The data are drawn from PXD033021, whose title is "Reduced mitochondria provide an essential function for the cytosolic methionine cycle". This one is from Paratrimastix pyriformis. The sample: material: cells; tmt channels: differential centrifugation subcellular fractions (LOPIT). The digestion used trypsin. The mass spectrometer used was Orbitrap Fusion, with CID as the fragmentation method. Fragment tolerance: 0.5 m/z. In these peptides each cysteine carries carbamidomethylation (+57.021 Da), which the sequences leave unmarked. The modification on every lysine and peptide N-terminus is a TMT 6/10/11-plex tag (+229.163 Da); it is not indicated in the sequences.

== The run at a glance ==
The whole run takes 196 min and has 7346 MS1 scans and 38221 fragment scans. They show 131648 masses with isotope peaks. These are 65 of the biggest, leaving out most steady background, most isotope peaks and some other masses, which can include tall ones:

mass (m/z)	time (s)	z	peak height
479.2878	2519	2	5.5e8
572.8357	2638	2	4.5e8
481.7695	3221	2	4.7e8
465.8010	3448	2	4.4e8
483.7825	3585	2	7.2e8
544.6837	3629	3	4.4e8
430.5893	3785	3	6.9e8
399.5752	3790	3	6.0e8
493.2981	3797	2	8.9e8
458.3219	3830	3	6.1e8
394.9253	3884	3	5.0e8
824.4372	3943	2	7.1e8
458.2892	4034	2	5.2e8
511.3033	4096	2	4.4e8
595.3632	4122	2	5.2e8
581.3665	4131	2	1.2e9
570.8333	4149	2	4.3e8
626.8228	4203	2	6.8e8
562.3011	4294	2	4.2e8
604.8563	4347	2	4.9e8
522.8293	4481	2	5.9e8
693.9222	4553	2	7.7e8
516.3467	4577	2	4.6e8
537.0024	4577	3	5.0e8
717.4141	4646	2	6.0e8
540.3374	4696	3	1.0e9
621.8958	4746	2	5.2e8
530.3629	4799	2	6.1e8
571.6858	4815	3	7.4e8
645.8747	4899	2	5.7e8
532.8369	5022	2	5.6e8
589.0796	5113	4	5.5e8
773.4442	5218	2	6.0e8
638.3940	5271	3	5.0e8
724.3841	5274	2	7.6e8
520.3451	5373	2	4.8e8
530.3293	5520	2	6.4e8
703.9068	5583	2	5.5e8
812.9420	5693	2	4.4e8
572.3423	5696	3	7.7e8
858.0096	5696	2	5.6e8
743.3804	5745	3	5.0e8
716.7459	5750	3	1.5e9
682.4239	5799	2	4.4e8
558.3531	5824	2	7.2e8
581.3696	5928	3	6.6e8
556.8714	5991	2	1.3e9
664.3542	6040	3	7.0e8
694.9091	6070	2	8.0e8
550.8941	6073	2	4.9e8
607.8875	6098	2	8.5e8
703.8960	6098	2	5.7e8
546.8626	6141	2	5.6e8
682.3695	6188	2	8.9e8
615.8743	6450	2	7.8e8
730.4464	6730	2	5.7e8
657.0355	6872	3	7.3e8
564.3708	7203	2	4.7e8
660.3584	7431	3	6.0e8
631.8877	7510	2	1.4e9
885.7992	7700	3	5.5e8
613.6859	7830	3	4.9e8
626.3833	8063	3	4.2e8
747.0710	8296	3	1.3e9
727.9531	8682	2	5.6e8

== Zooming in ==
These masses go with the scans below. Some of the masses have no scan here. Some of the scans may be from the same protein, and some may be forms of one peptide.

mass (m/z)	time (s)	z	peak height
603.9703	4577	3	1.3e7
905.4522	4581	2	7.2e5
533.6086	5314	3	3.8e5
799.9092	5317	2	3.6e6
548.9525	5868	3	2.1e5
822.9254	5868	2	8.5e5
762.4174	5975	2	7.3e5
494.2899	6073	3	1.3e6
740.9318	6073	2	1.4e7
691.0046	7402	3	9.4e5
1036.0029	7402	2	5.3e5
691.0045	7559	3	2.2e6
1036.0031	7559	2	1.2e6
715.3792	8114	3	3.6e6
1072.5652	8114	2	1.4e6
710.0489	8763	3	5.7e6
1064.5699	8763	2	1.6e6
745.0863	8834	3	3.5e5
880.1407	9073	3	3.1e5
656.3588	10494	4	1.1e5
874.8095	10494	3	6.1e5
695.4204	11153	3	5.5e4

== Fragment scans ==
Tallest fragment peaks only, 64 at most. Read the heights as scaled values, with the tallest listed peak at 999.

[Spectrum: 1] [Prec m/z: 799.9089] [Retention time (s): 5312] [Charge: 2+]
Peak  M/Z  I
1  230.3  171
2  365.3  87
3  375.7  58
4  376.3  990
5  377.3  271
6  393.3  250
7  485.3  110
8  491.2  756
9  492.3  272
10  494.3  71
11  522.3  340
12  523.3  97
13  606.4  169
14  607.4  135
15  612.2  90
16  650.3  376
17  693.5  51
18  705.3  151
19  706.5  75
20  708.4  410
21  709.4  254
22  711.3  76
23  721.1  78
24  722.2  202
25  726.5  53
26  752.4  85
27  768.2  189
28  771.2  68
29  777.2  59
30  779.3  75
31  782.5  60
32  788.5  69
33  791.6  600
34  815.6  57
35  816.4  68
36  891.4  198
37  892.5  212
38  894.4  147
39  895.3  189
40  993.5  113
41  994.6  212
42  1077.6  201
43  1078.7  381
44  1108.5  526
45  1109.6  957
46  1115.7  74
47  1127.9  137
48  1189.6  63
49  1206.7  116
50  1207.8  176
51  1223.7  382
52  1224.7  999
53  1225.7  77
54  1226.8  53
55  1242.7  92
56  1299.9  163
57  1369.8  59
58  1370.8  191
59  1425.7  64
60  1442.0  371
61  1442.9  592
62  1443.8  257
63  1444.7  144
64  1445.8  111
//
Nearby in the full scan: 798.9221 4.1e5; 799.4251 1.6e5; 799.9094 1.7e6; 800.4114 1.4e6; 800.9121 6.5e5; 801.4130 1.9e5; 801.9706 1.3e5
Labelled peaks: y_1 (376.3) | y_2 (491.2) | y_3 (606.4) | y_4 (705.3) | y_5 (891.4) | y_7 (1077.6) | y_8 (1206.7) | b_1 (393.3) | b_2 (522.3) | b_4 (708.4) | b_5 (894.4) | b_6 (993.5) | b_7 (1108.5) | b_8 (1223.7) | y_8-NH3 (1189.6) | a_1 (365.3) | a_2 (494.3) | y_1+i (377.3) | y_2+i (492.3) | b_2+i (523.3) | y_4+i (706.5)
Match: YEGEWVDDK [99%]
Source protein: Phosphatidylinositol-4-phosphate 5-kinase (PAPYR_4355, A0ABQ8UMC9)

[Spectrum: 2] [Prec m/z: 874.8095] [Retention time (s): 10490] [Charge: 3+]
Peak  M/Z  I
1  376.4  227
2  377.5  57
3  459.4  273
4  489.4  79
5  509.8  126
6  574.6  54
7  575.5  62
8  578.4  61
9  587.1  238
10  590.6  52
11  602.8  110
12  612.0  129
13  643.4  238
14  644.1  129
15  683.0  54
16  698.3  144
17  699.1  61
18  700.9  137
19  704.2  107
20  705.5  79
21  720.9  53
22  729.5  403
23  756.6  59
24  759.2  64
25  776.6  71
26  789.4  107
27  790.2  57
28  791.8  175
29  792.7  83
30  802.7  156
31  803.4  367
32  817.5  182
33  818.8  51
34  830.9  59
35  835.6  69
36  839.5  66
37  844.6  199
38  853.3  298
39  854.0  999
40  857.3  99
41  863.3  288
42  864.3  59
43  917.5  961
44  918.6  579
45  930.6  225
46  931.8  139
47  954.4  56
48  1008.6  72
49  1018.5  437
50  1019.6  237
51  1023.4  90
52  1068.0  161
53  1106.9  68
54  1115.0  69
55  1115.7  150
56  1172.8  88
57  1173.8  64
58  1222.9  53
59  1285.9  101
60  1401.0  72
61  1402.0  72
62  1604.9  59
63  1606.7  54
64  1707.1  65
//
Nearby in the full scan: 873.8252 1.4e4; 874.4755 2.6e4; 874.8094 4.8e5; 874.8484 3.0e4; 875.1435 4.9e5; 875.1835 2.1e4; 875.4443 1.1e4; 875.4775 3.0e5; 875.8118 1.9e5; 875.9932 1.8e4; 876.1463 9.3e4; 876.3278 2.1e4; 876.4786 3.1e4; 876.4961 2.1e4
Labelled peaks: y_1 (376.4) | y_2 (489.4) | y_4 (705.5) | y_6 (917.5) | y_6^2 (459.4) | y_7 (1018.5) | y_7^2 (509.8) | y_9^2 (612.0) | b_3 (575.5) | b_5 (817.5) | b_6 (930.6) | b_8 (1172.8) | b_8^2 (587.1) | b_9 (1285.9) | b_9^2 (643.4) | b_10^2 (700.9) | b_11^2 (729.5) | b_12 (1604.9) | b_13^2 (853.3) | b_17^2 (1068.0) | y_9-H2O^2 (602.8) | b_13-H2O^2 (844.6) | b_18-H2O^2 (1115.0) | y_1+i (377.5) | y_6+i (918.6) | b_6+i (931.8) | y_7+i (1019.6) | b_8+i (1173.8)
Match: TMLELLNQLDGFTPDDTIK [99%]
Source protein: 26S proteasome regulatory subunit 6A (PAPYR_2839, A0ABQ8USB8)

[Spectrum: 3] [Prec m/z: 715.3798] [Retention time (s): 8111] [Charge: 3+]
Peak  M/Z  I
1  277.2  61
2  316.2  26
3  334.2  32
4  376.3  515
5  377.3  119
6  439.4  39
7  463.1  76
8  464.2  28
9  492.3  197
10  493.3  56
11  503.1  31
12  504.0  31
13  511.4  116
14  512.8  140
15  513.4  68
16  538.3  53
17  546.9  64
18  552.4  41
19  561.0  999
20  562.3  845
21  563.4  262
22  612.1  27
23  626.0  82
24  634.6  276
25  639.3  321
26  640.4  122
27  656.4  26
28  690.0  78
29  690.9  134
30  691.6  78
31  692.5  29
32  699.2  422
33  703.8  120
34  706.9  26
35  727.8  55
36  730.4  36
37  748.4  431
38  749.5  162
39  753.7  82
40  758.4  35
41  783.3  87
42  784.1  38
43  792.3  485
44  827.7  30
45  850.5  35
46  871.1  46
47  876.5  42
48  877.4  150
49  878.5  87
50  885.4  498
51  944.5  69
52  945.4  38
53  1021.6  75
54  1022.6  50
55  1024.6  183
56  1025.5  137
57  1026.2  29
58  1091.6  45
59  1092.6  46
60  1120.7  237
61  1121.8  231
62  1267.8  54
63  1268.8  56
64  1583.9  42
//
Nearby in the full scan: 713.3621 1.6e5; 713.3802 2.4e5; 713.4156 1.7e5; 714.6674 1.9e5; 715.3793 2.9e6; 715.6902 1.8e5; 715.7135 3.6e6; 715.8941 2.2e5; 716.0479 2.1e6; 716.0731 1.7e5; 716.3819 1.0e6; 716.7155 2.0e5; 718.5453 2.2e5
Labelled peaks: y_1 (376.3) | y_2 (562.3) | y_4 (748.4) | y_5 (877.4) | y_5^2 (439.4) | y_6 (1024.6) | y_6^2 (512.8) | y_11^2 (753.7) | b_2 (492.3) | b_3 (639.3) | b_5 (850.5) | b_7 (1021.6) | b_7^2 (511.4) | b_8 (1120.7) | b_8^2 (561.0) | b_9^2 (634.6) | b_10^2 (699.2) | b_12^2 (792.3) | b_13^2 (885.4) | y_4-H2O (730.4) | b_10-H2O^2 (690.0) | b_12-H2O^2 or b_12-NH3^2 (783.3) | y_1+i (377.3) | b_2+i (493.3) | y_2+i (563.4) | b_3+i (640.4) | y_4+i (749.5) | y_5+i (878.5) | b_7+i (1022.6) | y_6+i (1025.5)
Match: YVFPNGNVFEGEWK [99%]
Source protein: Phosphatidylinositol-4-phosphate 5-kinase (PAPYR_4355, A0ABQ8UMC9)

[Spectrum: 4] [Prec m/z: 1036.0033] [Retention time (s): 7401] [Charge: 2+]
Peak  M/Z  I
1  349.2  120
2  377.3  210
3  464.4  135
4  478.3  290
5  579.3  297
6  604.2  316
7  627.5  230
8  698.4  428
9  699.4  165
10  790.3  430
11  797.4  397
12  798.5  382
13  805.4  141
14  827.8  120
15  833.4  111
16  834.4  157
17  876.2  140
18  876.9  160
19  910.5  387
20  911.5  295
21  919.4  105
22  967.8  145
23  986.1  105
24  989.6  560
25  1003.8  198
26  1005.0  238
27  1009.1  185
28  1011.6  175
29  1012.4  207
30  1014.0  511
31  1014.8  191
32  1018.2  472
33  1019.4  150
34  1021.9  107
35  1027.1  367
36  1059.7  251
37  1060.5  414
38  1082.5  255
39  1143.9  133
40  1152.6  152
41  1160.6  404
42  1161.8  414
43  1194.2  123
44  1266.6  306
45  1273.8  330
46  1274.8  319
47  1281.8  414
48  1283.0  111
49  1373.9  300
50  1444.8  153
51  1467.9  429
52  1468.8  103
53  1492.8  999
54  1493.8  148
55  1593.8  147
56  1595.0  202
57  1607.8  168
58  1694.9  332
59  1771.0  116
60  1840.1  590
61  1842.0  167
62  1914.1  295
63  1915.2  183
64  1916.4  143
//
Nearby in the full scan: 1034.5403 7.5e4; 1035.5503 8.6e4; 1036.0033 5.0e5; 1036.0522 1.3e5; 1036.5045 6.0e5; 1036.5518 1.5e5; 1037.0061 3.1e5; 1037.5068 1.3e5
Labelled peaks: y_5 (604.2) | y_7 (790.3) | y_8 (919.4) | y_9 (1082.5) | y_11 (1266.6) | y_12^2 (698.4) | y_13 (1492.8) | y_14 (1593.8) | y_14^2 (797.4) | y_15 (1694.9) | b_1 (377.3) | b_2 (478.3) | b_3 (579.3) | b_5 (805.4) | b_7 (989.6) | b_8 (1152.6) | b_9 (1281.8) | b_11 (1467.9) | b_14 (1840.1) | a_1 (349.2) | parent-H2O^2 (1027.1) | b_9+i (1283.0) | b_11+i (1468.8) | y_13+i (1493.8)
Match: FTTPEAIYEGEWAN(deam)GR [95%]
Source protein: Phosphatidylinositol-4-phosphate 5-kinase (PAPYR_4355, A0ABQ8UMC9)

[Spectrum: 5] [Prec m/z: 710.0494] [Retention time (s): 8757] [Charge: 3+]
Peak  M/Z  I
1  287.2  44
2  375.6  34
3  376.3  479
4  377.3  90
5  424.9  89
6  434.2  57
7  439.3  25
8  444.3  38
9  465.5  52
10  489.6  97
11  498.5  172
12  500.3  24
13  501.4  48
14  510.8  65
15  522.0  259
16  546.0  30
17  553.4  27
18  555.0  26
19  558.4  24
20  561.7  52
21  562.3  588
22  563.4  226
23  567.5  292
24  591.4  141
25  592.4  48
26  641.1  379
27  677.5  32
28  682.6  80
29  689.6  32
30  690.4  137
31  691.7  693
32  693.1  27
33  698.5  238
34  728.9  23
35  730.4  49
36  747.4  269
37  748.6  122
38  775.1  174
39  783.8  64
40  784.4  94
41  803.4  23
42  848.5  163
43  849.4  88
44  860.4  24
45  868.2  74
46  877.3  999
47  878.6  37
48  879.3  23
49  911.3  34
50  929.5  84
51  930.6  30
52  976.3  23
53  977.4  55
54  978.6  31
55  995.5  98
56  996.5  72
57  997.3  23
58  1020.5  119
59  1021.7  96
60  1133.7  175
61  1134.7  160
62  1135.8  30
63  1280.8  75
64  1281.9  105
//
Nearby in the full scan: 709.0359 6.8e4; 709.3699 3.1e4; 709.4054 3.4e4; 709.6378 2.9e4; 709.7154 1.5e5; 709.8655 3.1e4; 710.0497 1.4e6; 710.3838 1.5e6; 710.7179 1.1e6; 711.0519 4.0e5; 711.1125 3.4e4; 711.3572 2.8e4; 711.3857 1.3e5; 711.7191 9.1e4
Labelled peaks: y_1 (376.3) | y_2 (562.3) | y_3 (690.4) | y_4 (747.4) | y_5 (848.5) | y_5^2 (424.9) | y_6 (995.5) | y_6^2 (498.5) | y_7^2 (555.0) | b_2 (444.3) | b_3 (591.4) | b_5 (803.4) | b_6 (860.4) | b_7 (1020.5) | b_7^2 (510.8) | b_8 (1133.7) | b_8^2 (567.5) | b_9^2 (641.1) | b_10^2 (691.7) | b_13^2 (877.3) | y_4-NH3 (730.4) | b_8-H2O^2 (558.4) | b_10-H2O^2 (682.6) | b_12-H2O^2 (775.1) | y_1+i (377.3) | y_2+i (563.4) | b_3+i (592.4) | y_4+i (748.6) | y_5+i (849.4) | y_6+i (996.5) | b_7+i (1021.7)
Match: LTFPDGCIFTGQWK [99%]
Source protein: Phosphatidylinositol-4-phosphate 5-kinase (PAPYR_4355, A0ABQ8UMC9)

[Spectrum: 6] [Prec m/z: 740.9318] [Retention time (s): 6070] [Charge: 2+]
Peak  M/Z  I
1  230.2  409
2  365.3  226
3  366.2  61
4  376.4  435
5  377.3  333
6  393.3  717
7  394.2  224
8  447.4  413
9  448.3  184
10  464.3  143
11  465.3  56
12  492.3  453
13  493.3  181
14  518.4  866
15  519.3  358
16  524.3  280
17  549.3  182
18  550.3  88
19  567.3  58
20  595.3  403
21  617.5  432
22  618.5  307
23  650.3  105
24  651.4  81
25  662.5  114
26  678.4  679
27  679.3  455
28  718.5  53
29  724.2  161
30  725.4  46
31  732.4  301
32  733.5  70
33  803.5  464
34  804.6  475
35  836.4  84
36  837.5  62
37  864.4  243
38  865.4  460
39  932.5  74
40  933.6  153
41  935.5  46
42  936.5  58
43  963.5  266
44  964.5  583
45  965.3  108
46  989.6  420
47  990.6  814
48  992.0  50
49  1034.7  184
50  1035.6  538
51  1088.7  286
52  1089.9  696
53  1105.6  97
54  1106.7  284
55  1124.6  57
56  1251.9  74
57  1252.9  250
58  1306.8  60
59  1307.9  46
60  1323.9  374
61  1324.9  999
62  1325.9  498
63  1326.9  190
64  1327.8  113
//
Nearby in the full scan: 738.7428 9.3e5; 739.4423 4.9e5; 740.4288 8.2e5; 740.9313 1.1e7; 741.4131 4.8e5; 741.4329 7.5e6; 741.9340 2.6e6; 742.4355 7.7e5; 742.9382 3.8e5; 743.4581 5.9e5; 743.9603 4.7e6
Labelled peaks: y_1 (376.4) | y_2 (447.4) | y_3 (518.4) | y_4 (617.5) | y_5 (803.5) | y_6 (932.5) | y_7 (989.6) | y_8 (1088.7) | b_1 (393.3) | b_2 (492.3) | b_3 (549.3) | b_4 (678.4) | b_5 (864.4) | b_6 (963.5) | b_7 (1034.7) | b_8 (1105.6) | a_1 (365.3) | a_2 (464.3) | a_5 (836.4) | a_6 (935.5) | b_1+i (394.2) | b_2+i (493.3) | y_3+i (519.3) | b_3+i (550.3)
Match: YVGEWVAAK [99%]
Source protein: Phosphatidylinositol-4-phosphate 5-kinase (PAPYR_4355, A0ABQ8UMC9)

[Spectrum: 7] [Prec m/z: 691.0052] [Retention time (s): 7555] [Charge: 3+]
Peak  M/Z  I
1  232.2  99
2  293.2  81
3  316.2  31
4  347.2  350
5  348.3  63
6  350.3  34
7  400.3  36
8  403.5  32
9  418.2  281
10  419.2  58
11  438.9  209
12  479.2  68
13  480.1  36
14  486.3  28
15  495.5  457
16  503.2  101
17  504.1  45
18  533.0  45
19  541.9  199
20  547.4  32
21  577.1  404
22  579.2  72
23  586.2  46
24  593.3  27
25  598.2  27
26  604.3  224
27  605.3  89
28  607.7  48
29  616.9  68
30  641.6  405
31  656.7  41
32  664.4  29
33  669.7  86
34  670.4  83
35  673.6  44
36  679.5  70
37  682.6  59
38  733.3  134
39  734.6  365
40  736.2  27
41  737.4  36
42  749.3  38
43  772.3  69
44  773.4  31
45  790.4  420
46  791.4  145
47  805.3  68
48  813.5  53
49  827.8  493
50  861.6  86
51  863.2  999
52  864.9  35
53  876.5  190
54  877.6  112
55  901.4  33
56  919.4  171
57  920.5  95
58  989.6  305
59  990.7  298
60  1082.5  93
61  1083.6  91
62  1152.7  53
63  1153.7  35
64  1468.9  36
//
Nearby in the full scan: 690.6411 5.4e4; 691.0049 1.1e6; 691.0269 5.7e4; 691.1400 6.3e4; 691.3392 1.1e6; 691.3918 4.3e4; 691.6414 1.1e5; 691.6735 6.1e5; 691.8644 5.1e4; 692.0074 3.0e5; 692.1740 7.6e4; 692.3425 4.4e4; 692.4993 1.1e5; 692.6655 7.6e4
Same neutral mass as scan 4, in a different charge state, but 3 min later. Recurring here: scan 4's b_5, b_7, b_8, y_5, y_7, y_8 and y_9.
Labelled peaks: y_2 (232.2) | y_3 (347.2) | y_4 (418.2) | y_5 (604.3) | y_6 (733.3) | y_7 (790.4) | y_8 (919.4) | y_9 (1082.5) | y_9^2 (541.9) | y_10^2 (598.2) | b_5 (805.3) | b_6 (876.5) | b_6^2 (438.9) | b_7 (989.6) | b_7^2 (495.5) | b_8 (1152.7) | b_8^2 (577.1) | b_9^2 (641.6) | b_10^2 (669.7) | b_11^2 (734.6) | b_12^2 (827.8) | b_13^2 (863.2) | y_4-H2O (400.3) | y_5-H2O (586.2) | y_7-H2O (772.3) | y_8-H2O (901.4) | y_9-H2O^2 (533.0) | y_4+i (419.2) | y_5+i (605.3) | y_7+i (791.4) | b_6+i (877.6) | b_8+i (1153.7)
Match: FTTPEAIYEGEWAN(deam)GR [98%]
Source protein: Phosphatidylinositol-4-phosphate 5-kinase (PAPYR_4355, A0ABQ8UMC9)

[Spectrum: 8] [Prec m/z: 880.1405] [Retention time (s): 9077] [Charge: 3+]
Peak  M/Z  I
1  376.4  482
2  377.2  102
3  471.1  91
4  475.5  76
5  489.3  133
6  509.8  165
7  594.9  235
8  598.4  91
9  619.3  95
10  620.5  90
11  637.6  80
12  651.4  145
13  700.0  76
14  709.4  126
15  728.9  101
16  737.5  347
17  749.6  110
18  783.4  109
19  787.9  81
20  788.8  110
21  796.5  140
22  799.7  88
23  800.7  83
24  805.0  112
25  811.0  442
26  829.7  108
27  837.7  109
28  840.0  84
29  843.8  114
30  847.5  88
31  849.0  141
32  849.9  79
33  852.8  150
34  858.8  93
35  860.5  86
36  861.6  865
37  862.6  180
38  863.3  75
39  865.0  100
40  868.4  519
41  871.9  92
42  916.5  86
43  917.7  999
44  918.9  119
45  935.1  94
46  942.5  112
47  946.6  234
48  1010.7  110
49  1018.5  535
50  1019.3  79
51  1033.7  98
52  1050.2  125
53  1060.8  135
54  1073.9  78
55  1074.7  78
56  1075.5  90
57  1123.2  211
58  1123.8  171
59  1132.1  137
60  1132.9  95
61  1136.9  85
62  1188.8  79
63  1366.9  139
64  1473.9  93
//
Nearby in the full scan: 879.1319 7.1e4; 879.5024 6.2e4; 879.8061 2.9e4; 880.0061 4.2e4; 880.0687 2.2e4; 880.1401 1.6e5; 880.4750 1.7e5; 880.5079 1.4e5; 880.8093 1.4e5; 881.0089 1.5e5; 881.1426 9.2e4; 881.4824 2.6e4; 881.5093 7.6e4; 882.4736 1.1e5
Against scan 2, the neutral mass is about 15.99 Da heavier. Shared peaks include that scan's y_1, y_2, y_6 and y_7. Shifted by that mass, divided by the ion's charge: scan 2's b_6 to 946.6, b_8 to 1188.8, b_9^2 to 651.4, b_11^2 to 737.5, b_13^2 to 861.6.
Labelled peaks: y_1 (376.4) | y_2 (489.3) | y_6 (917.7) | y_7 (1018.5) | b_6 (946.6) | b_7 (1060.8) | b_8 (1188.8) | b_9^2 (651.4) | b_11 (1473.9) | b_11^2 (737.5) | b_12^2 (811.0) | b_13^2 (861.6) | b_17^2 (1075.5) | b_18^2 (1132.1) | b_10-H2O^2 (700.0) | b_13-H2O^2 (852.8) | b_18-H2O^2 (1123.2) | y_7+i (1019.3)
Match: TM(ox)LELLNQLDGFTPDDTIK [90%]
Source protein: 26S proteasome regulatory subunit 6A (PAPYR_2839, A0ABQ8USB8)

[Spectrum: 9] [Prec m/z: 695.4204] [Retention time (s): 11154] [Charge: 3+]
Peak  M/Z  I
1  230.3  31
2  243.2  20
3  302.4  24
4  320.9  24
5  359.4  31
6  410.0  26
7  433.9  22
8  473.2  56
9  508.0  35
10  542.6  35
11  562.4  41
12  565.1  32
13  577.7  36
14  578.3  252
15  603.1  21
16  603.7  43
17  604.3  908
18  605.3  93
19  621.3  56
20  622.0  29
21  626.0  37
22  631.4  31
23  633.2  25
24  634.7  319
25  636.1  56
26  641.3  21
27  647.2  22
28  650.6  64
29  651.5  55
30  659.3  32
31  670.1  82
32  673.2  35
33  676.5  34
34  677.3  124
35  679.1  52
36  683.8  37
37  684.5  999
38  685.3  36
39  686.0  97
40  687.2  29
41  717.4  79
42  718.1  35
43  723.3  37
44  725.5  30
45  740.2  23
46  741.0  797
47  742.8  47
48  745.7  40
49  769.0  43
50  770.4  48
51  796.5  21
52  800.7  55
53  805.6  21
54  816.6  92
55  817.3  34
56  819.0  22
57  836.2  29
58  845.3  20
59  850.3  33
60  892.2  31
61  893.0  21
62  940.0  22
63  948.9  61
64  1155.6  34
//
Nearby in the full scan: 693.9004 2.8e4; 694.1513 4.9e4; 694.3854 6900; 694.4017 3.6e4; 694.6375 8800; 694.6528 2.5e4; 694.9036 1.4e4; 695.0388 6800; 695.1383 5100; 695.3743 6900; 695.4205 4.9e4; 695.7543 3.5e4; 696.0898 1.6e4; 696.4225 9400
Labelled peaks: y_3 (604.3) | y_4 (717.4) | y_5 (816.6) | y_9^2 (622.0) | b_8 (1155.6) | b_8^2 (578.3) | b_9^2 (634.7) | b_10^2 (684.5) | b_11^2 (741.0) | y_3+i (605.3)
Match: QIEELIEAIVLPMK [99%]
Source protein: 26S proteasome regulatory subunit 6A (PAPYR_2839, A0ABQ8USB8)

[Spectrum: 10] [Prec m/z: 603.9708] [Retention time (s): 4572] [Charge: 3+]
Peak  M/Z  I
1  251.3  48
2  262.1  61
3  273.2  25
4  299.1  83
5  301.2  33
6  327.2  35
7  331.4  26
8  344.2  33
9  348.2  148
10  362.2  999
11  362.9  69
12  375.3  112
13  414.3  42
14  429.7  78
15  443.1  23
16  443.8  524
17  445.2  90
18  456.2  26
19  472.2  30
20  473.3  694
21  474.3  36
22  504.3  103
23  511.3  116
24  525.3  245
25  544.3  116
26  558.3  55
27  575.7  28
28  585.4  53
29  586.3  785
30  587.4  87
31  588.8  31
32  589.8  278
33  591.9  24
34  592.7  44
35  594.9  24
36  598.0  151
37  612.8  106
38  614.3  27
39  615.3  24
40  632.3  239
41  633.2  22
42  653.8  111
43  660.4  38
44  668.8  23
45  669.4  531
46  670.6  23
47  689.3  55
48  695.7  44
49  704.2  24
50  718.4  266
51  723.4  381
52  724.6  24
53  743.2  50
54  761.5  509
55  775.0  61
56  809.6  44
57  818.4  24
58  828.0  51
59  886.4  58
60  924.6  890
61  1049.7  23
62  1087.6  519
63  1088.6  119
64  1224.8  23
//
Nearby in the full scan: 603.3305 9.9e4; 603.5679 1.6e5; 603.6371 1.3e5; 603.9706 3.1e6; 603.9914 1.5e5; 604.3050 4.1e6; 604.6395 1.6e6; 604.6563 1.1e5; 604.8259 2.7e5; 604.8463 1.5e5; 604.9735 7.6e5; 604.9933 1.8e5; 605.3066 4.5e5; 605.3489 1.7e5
Labelled peaks: y_3 (375.3) | y_4 (504.3) | y_5 (632.3) | y_6 (761.5) | y_7 (924.6) | y_8 (1087.6) | y_8^2 (544.3) | y_9^2 (612.8) | y_10^2 (669.4) | b_1 (344.2) | b_2 (473.3) | b_3 (586.3) | b_4 (723.4) | b_4^2 (362.2) | b_5 (886.4) | b_5^2 (443.8) | b_6 (1049.7) | b_6^2 (525.3) | b_7^2 (589.8) | b_8^2 (653.8) | b_9^2 (718.4) | b_10^2 (775.0) | b_11^2 (818.4) | y_5-H2O (614.3) | y_10-H2O^2 (660.4) | a_2 (445.2) | parent-H2O^3 (598.0) | b_2+i (474.3) | b_3+i (587.4) | y_5+i (633.2) | b_4+i (724.6) | y_8+i (1088.6)
Match: NEIHYYEQELSR [99%]
Source protein: 26S proteasome regulatory subunit 6A (PAPYR_2839, A0ABQ8USB8)

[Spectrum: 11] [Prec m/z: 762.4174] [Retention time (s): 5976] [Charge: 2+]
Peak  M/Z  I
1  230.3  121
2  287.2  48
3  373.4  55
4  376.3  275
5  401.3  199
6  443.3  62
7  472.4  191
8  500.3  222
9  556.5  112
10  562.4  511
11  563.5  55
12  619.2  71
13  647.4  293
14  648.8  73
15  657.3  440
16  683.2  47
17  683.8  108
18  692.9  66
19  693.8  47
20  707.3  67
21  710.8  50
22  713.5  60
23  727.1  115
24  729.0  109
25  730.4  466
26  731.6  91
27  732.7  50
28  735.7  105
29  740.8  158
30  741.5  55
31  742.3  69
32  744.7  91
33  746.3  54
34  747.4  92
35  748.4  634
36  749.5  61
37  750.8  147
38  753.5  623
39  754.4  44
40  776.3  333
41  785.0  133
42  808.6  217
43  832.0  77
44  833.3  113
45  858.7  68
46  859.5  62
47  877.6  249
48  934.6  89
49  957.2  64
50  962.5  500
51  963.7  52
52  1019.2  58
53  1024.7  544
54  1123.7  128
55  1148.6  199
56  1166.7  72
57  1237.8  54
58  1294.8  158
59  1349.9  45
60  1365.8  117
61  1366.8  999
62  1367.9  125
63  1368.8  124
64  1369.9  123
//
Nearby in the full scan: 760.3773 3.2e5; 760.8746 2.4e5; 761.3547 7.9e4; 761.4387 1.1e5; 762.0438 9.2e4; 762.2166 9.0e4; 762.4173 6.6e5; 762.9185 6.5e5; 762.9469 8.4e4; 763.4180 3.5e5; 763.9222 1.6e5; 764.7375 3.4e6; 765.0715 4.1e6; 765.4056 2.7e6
Compared with scan 3, the neutral mass is about 620.30 Da lighter. Shared peaks include scan 3's y_1, y_2, y_4, y_5 and y_6. Moved by the same mass: scan 3's b_7 to 401.3 (b_2 here), b_8 to 500.3 (b_3 here).
Labelled peaks: y_1 (376.3) | y_2 (562.4) | y_4 (748.4) | y_5 (877.6) | y_6 (1024.7) | y_7 (1123.7) | y_8 (1237.8) | b_1 (287.2) | b_2 (401.3) | b_3 (500.3) | b_4 (647.4) | b_5 (776.3) | b_6 (833.3) | b_7 (962.5) | b_8 (1148.6) | a_2 (373.4) | a_3 (472.4) | a_7 (934.6) | parent-H2O^2 (753.5) | y_2+i (563.5) | y_4+i (749.5) | b_7+i (963.7)
Match: GNVFEGEWK [99%]
Source protein: Phosphatidylinositol-4-phosphate 5-kinase (PAPYR_4355, A0ABQ8UMC9)

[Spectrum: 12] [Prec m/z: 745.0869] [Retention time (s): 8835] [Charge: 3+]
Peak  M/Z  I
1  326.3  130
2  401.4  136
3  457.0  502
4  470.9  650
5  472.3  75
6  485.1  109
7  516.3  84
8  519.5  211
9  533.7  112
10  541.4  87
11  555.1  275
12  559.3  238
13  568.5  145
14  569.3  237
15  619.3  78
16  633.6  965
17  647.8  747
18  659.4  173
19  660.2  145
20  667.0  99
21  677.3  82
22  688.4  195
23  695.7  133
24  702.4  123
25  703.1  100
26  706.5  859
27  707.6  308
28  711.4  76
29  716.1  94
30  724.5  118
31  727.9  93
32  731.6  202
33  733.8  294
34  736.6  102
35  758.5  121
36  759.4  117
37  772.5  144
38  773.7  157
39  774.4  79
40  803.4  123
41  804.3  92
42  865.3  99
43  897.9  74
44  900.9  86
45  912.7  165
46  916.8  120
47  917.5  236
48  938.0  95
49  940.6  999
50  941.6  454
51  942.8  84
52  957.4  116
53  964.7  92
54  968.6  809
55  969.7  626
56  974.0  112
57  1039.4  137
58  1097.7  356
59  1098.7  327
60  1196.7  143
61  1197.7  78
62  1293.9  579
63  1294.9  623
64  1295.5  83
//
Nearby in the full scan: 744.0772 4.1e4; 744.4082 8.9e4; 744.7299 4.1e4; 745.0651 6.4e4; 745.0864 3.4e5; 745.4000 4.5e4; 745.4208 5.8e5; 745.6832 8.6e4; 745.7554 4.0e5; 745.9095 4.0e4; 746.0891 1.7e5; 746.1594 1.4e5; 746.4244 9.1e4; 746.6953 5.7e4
Labelled peaks: y_3 (401.4) | y_4 (516.3) | y_6 (758.5) | y_8 (968.6) | y_8^2 (485.1) | y_9 (1097.7) | y_10 (1196.7) | y_11 (1293.9) | y_11^2 (647.8) | y_12^2 (716.1) | y_16^2 (938.0) | b_2 (472.3) | b_4 (706.5) | b_5 (803.4) | b_6 (940.6) | b_6^2 (470.9) | b_7^2 (519.5) | b_8^2 (569.3) | b_9^2 (633.6) | b_15^2 (974.0) | b_3-H2O (541.4) | b_4-H2O (688.4) | b_15-H2O^2 (964.7) | b_3 or y_14^3 (559.3) | b_4+i (707.6) | b_6+i (941.6) | y_8+i (969.7) | y_10+i (1197.7)
Match: ELSFPHPVEPLLEDLIR [99%]
Source protein: Calcium/calmodulin-dependent protein kinase kinase 2 (PAPYR_780, A0ABQ8UUG0)

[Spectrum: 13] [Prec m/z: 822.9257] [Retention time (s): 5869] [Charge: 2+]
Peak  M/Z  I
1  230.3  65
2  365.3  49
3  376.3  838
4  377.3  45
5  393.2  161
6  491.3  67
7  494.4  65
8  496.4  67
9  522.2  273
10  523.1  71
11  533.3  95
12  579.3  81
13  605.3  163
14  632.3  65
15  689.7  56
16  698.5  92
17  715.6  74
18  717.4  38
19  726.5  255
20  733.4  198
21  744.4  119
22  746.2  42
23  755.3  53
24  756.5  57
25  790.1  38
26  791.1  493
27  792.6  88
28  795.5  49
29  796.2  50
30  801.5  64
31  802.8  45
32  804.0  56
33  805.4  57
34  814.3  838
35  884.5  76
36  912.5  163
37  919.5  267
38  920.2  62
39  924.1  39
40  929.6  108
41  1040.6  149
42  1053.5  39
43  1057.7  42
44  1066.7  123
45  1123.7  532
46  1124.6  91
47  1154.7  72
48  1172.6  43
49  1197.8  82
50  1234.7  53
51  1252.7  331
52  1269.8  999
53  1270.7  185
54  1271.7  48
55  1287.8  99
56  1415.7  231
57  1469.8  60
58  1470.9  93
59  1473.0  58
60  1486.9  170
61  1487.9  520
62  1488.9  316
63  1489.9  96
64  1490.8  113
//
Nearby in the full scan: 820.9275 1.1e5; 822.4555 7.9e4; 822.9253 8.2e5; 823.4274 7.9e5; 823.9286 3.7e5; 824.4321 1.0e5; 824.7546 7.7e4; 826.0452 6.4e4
Labelled peaks: y_1 (376.3) | y_2 (491.3) | y_3 (605.3) | y_4 (733.4) | y_5 (919.5) | y_6 (1066.7) | y_7 (1123.7) | y_8 (1252.7) | b_1 (393.2) | b_2 (522.2) | b_3 (579.3) | b_4 (726.5) | b_5 (912.5) | b_6 (1040.6) | b_7 (1154.7) | b_8 (1269.8) | y_4-H2O (715.6) | y_8-H2O (1234.7) | a_1 (365.3) | a_2 (494.4) | a_4 (698.5) | a_5 (884.5) | parent-H2O^2 (814.3) | y_1+i (377.3) | b_2+i (523.1) | y_7+i (1124.6) | b_8+i (1270.7)
Match: YEGFWQNDK [99%]
Source protein: Phosphatidylinositol-4-phosphate 5-kinase (PAPYR_4355, A0ABQ8UMC9)

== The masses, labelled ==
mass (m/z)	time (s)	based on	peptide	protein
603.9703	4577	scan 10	NEIHYYEQELSR	26S proteasome regulatory subunit 6A (A0ABQ8USB8)
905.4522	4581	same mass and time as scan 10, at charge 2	NEIHYYEQELSR	26S proteasome regulatory subunit 6A (A0ABQ8USB8)
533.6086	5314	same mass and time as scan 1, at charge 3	YEGEWVDDK	Phosphatidylinositol-4-phosphate 5-kinase (A0ABQ8UMC9)
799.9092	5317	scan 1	YEGEWVDDK	Phosphatidylinositol-4-phosphate 5-kinase (A0ABQ8UMC9)
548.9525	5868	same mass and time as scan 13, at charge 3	YEGFWQNDK	Phosphatidylinositol-4-phosphate 5-kinase (A0ABQ8UMC9)
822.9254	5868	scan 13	YEGFWQNDK	Phosphatidylinositol-4-phosphate 5-kinase (A0ABQ8UMC9)
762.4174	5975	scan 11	GNVFEGEWK	Phosphatidylinositol-4-phosphate 5-kinase (A0ABQ8UMC9)
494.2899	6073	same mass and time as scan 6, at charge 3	YVGEWVAAK	Phosphatidylinositol-4-phosphate 5-kinase (A0ABQ8UMC9)
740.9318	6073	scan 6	YVGEWVAAK	Phosphatidylinositol-4-phosphate 5-kinase (A0ABQ8UMC9)
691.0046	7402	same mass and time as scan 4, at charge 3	FTTPEAIYEGEWAN(deam)GR	Phosphatidylinositol-4-phosphate 5-kinase (A0ABQ8UMC9)
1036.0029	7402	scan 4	FTTPEAIYEGEWAN(deam)GR	Phosphatidylinositol-4-phosphate 5-kinase (A0ABQ8UMC9)
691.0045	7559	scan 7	FTTPEAIYEGEWAN(deam)GR	Phosphatidylinositol-4-phosphate 5-kinase (A0ABQ8UMC9)
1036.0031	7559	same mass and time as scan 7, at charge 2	FTTPEAIYEGEWAN(deam)GR	Phosphatidylinositol-4-phosphate 5-kinase (A0ABQ8UMC9)
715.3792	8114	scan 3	YVFPNGNVFEGEWK	Phosphatidylinositol-4-phosphate 5-kinase (A0ABQ8UMC9)
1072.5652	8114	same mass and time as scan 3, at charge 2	YVFPNGNVFEGEWK	Phosphatidylinositol-4-phosphate 5-kinase (A0ABQ8UMC9)
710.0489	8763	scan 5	LTFPDGCIFTGQWK	Phosphatidylinositol-4-phosphate 5-kinase (A0ABQ8UMC9)
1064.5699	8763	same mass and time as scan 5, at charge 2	LTFPDGCIFTGQWK	Phosphatidylinositol-4-phosphate 5-kinase (A0ABQ8UMC9)
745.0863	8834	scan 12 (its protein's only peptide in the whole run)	ELSFPHPVEPLLEDLIR	Calcium/calmodulin-dependent protein kinase kinase 2 (A0ABQ8UUG0) (rests on one peptide)
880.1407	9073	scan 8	TM(ox)LELLNQLDGFTPDDTIK	26S proteasome regulatory subunit 6A (A0ABQ8USB8)
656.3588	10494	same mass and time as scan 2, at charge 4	TMLELLNQLDGFTPDDTIK	26S proteasome regulatory subunit 6A (A0ABQ8USB8)
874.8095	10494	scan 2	TMLELLNQLDGFTPDDTIK	26S proteasome regulatory subunit 6A (A0ABQ8USB8)
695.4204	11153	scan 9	QIEELIEAIVLPMK	26S proteasome regulatory subunit 6A (A0ABQ8USB8)

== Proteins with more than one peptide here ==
- Scans 1, 3, 4, 5, 6, 7, 11 and 13: 7 peptides of Phosphatidylinositol-4-phosphate 5-kinase (PAPYR_4355, A0ABQ8UMC9). These scans cover residues 38-46, 174-187, 228-236, 274-282, 289-304 and 311-324 of its 347 residues.
- Scans 2, 8, 9 and 10: 3 peptides of 26S proteasome regulatory subunit 6A (PAPYR_2839, A0ABQ8USB8). These scans cover residues 33-44, 176-189 and 280-298 of its 410 residues.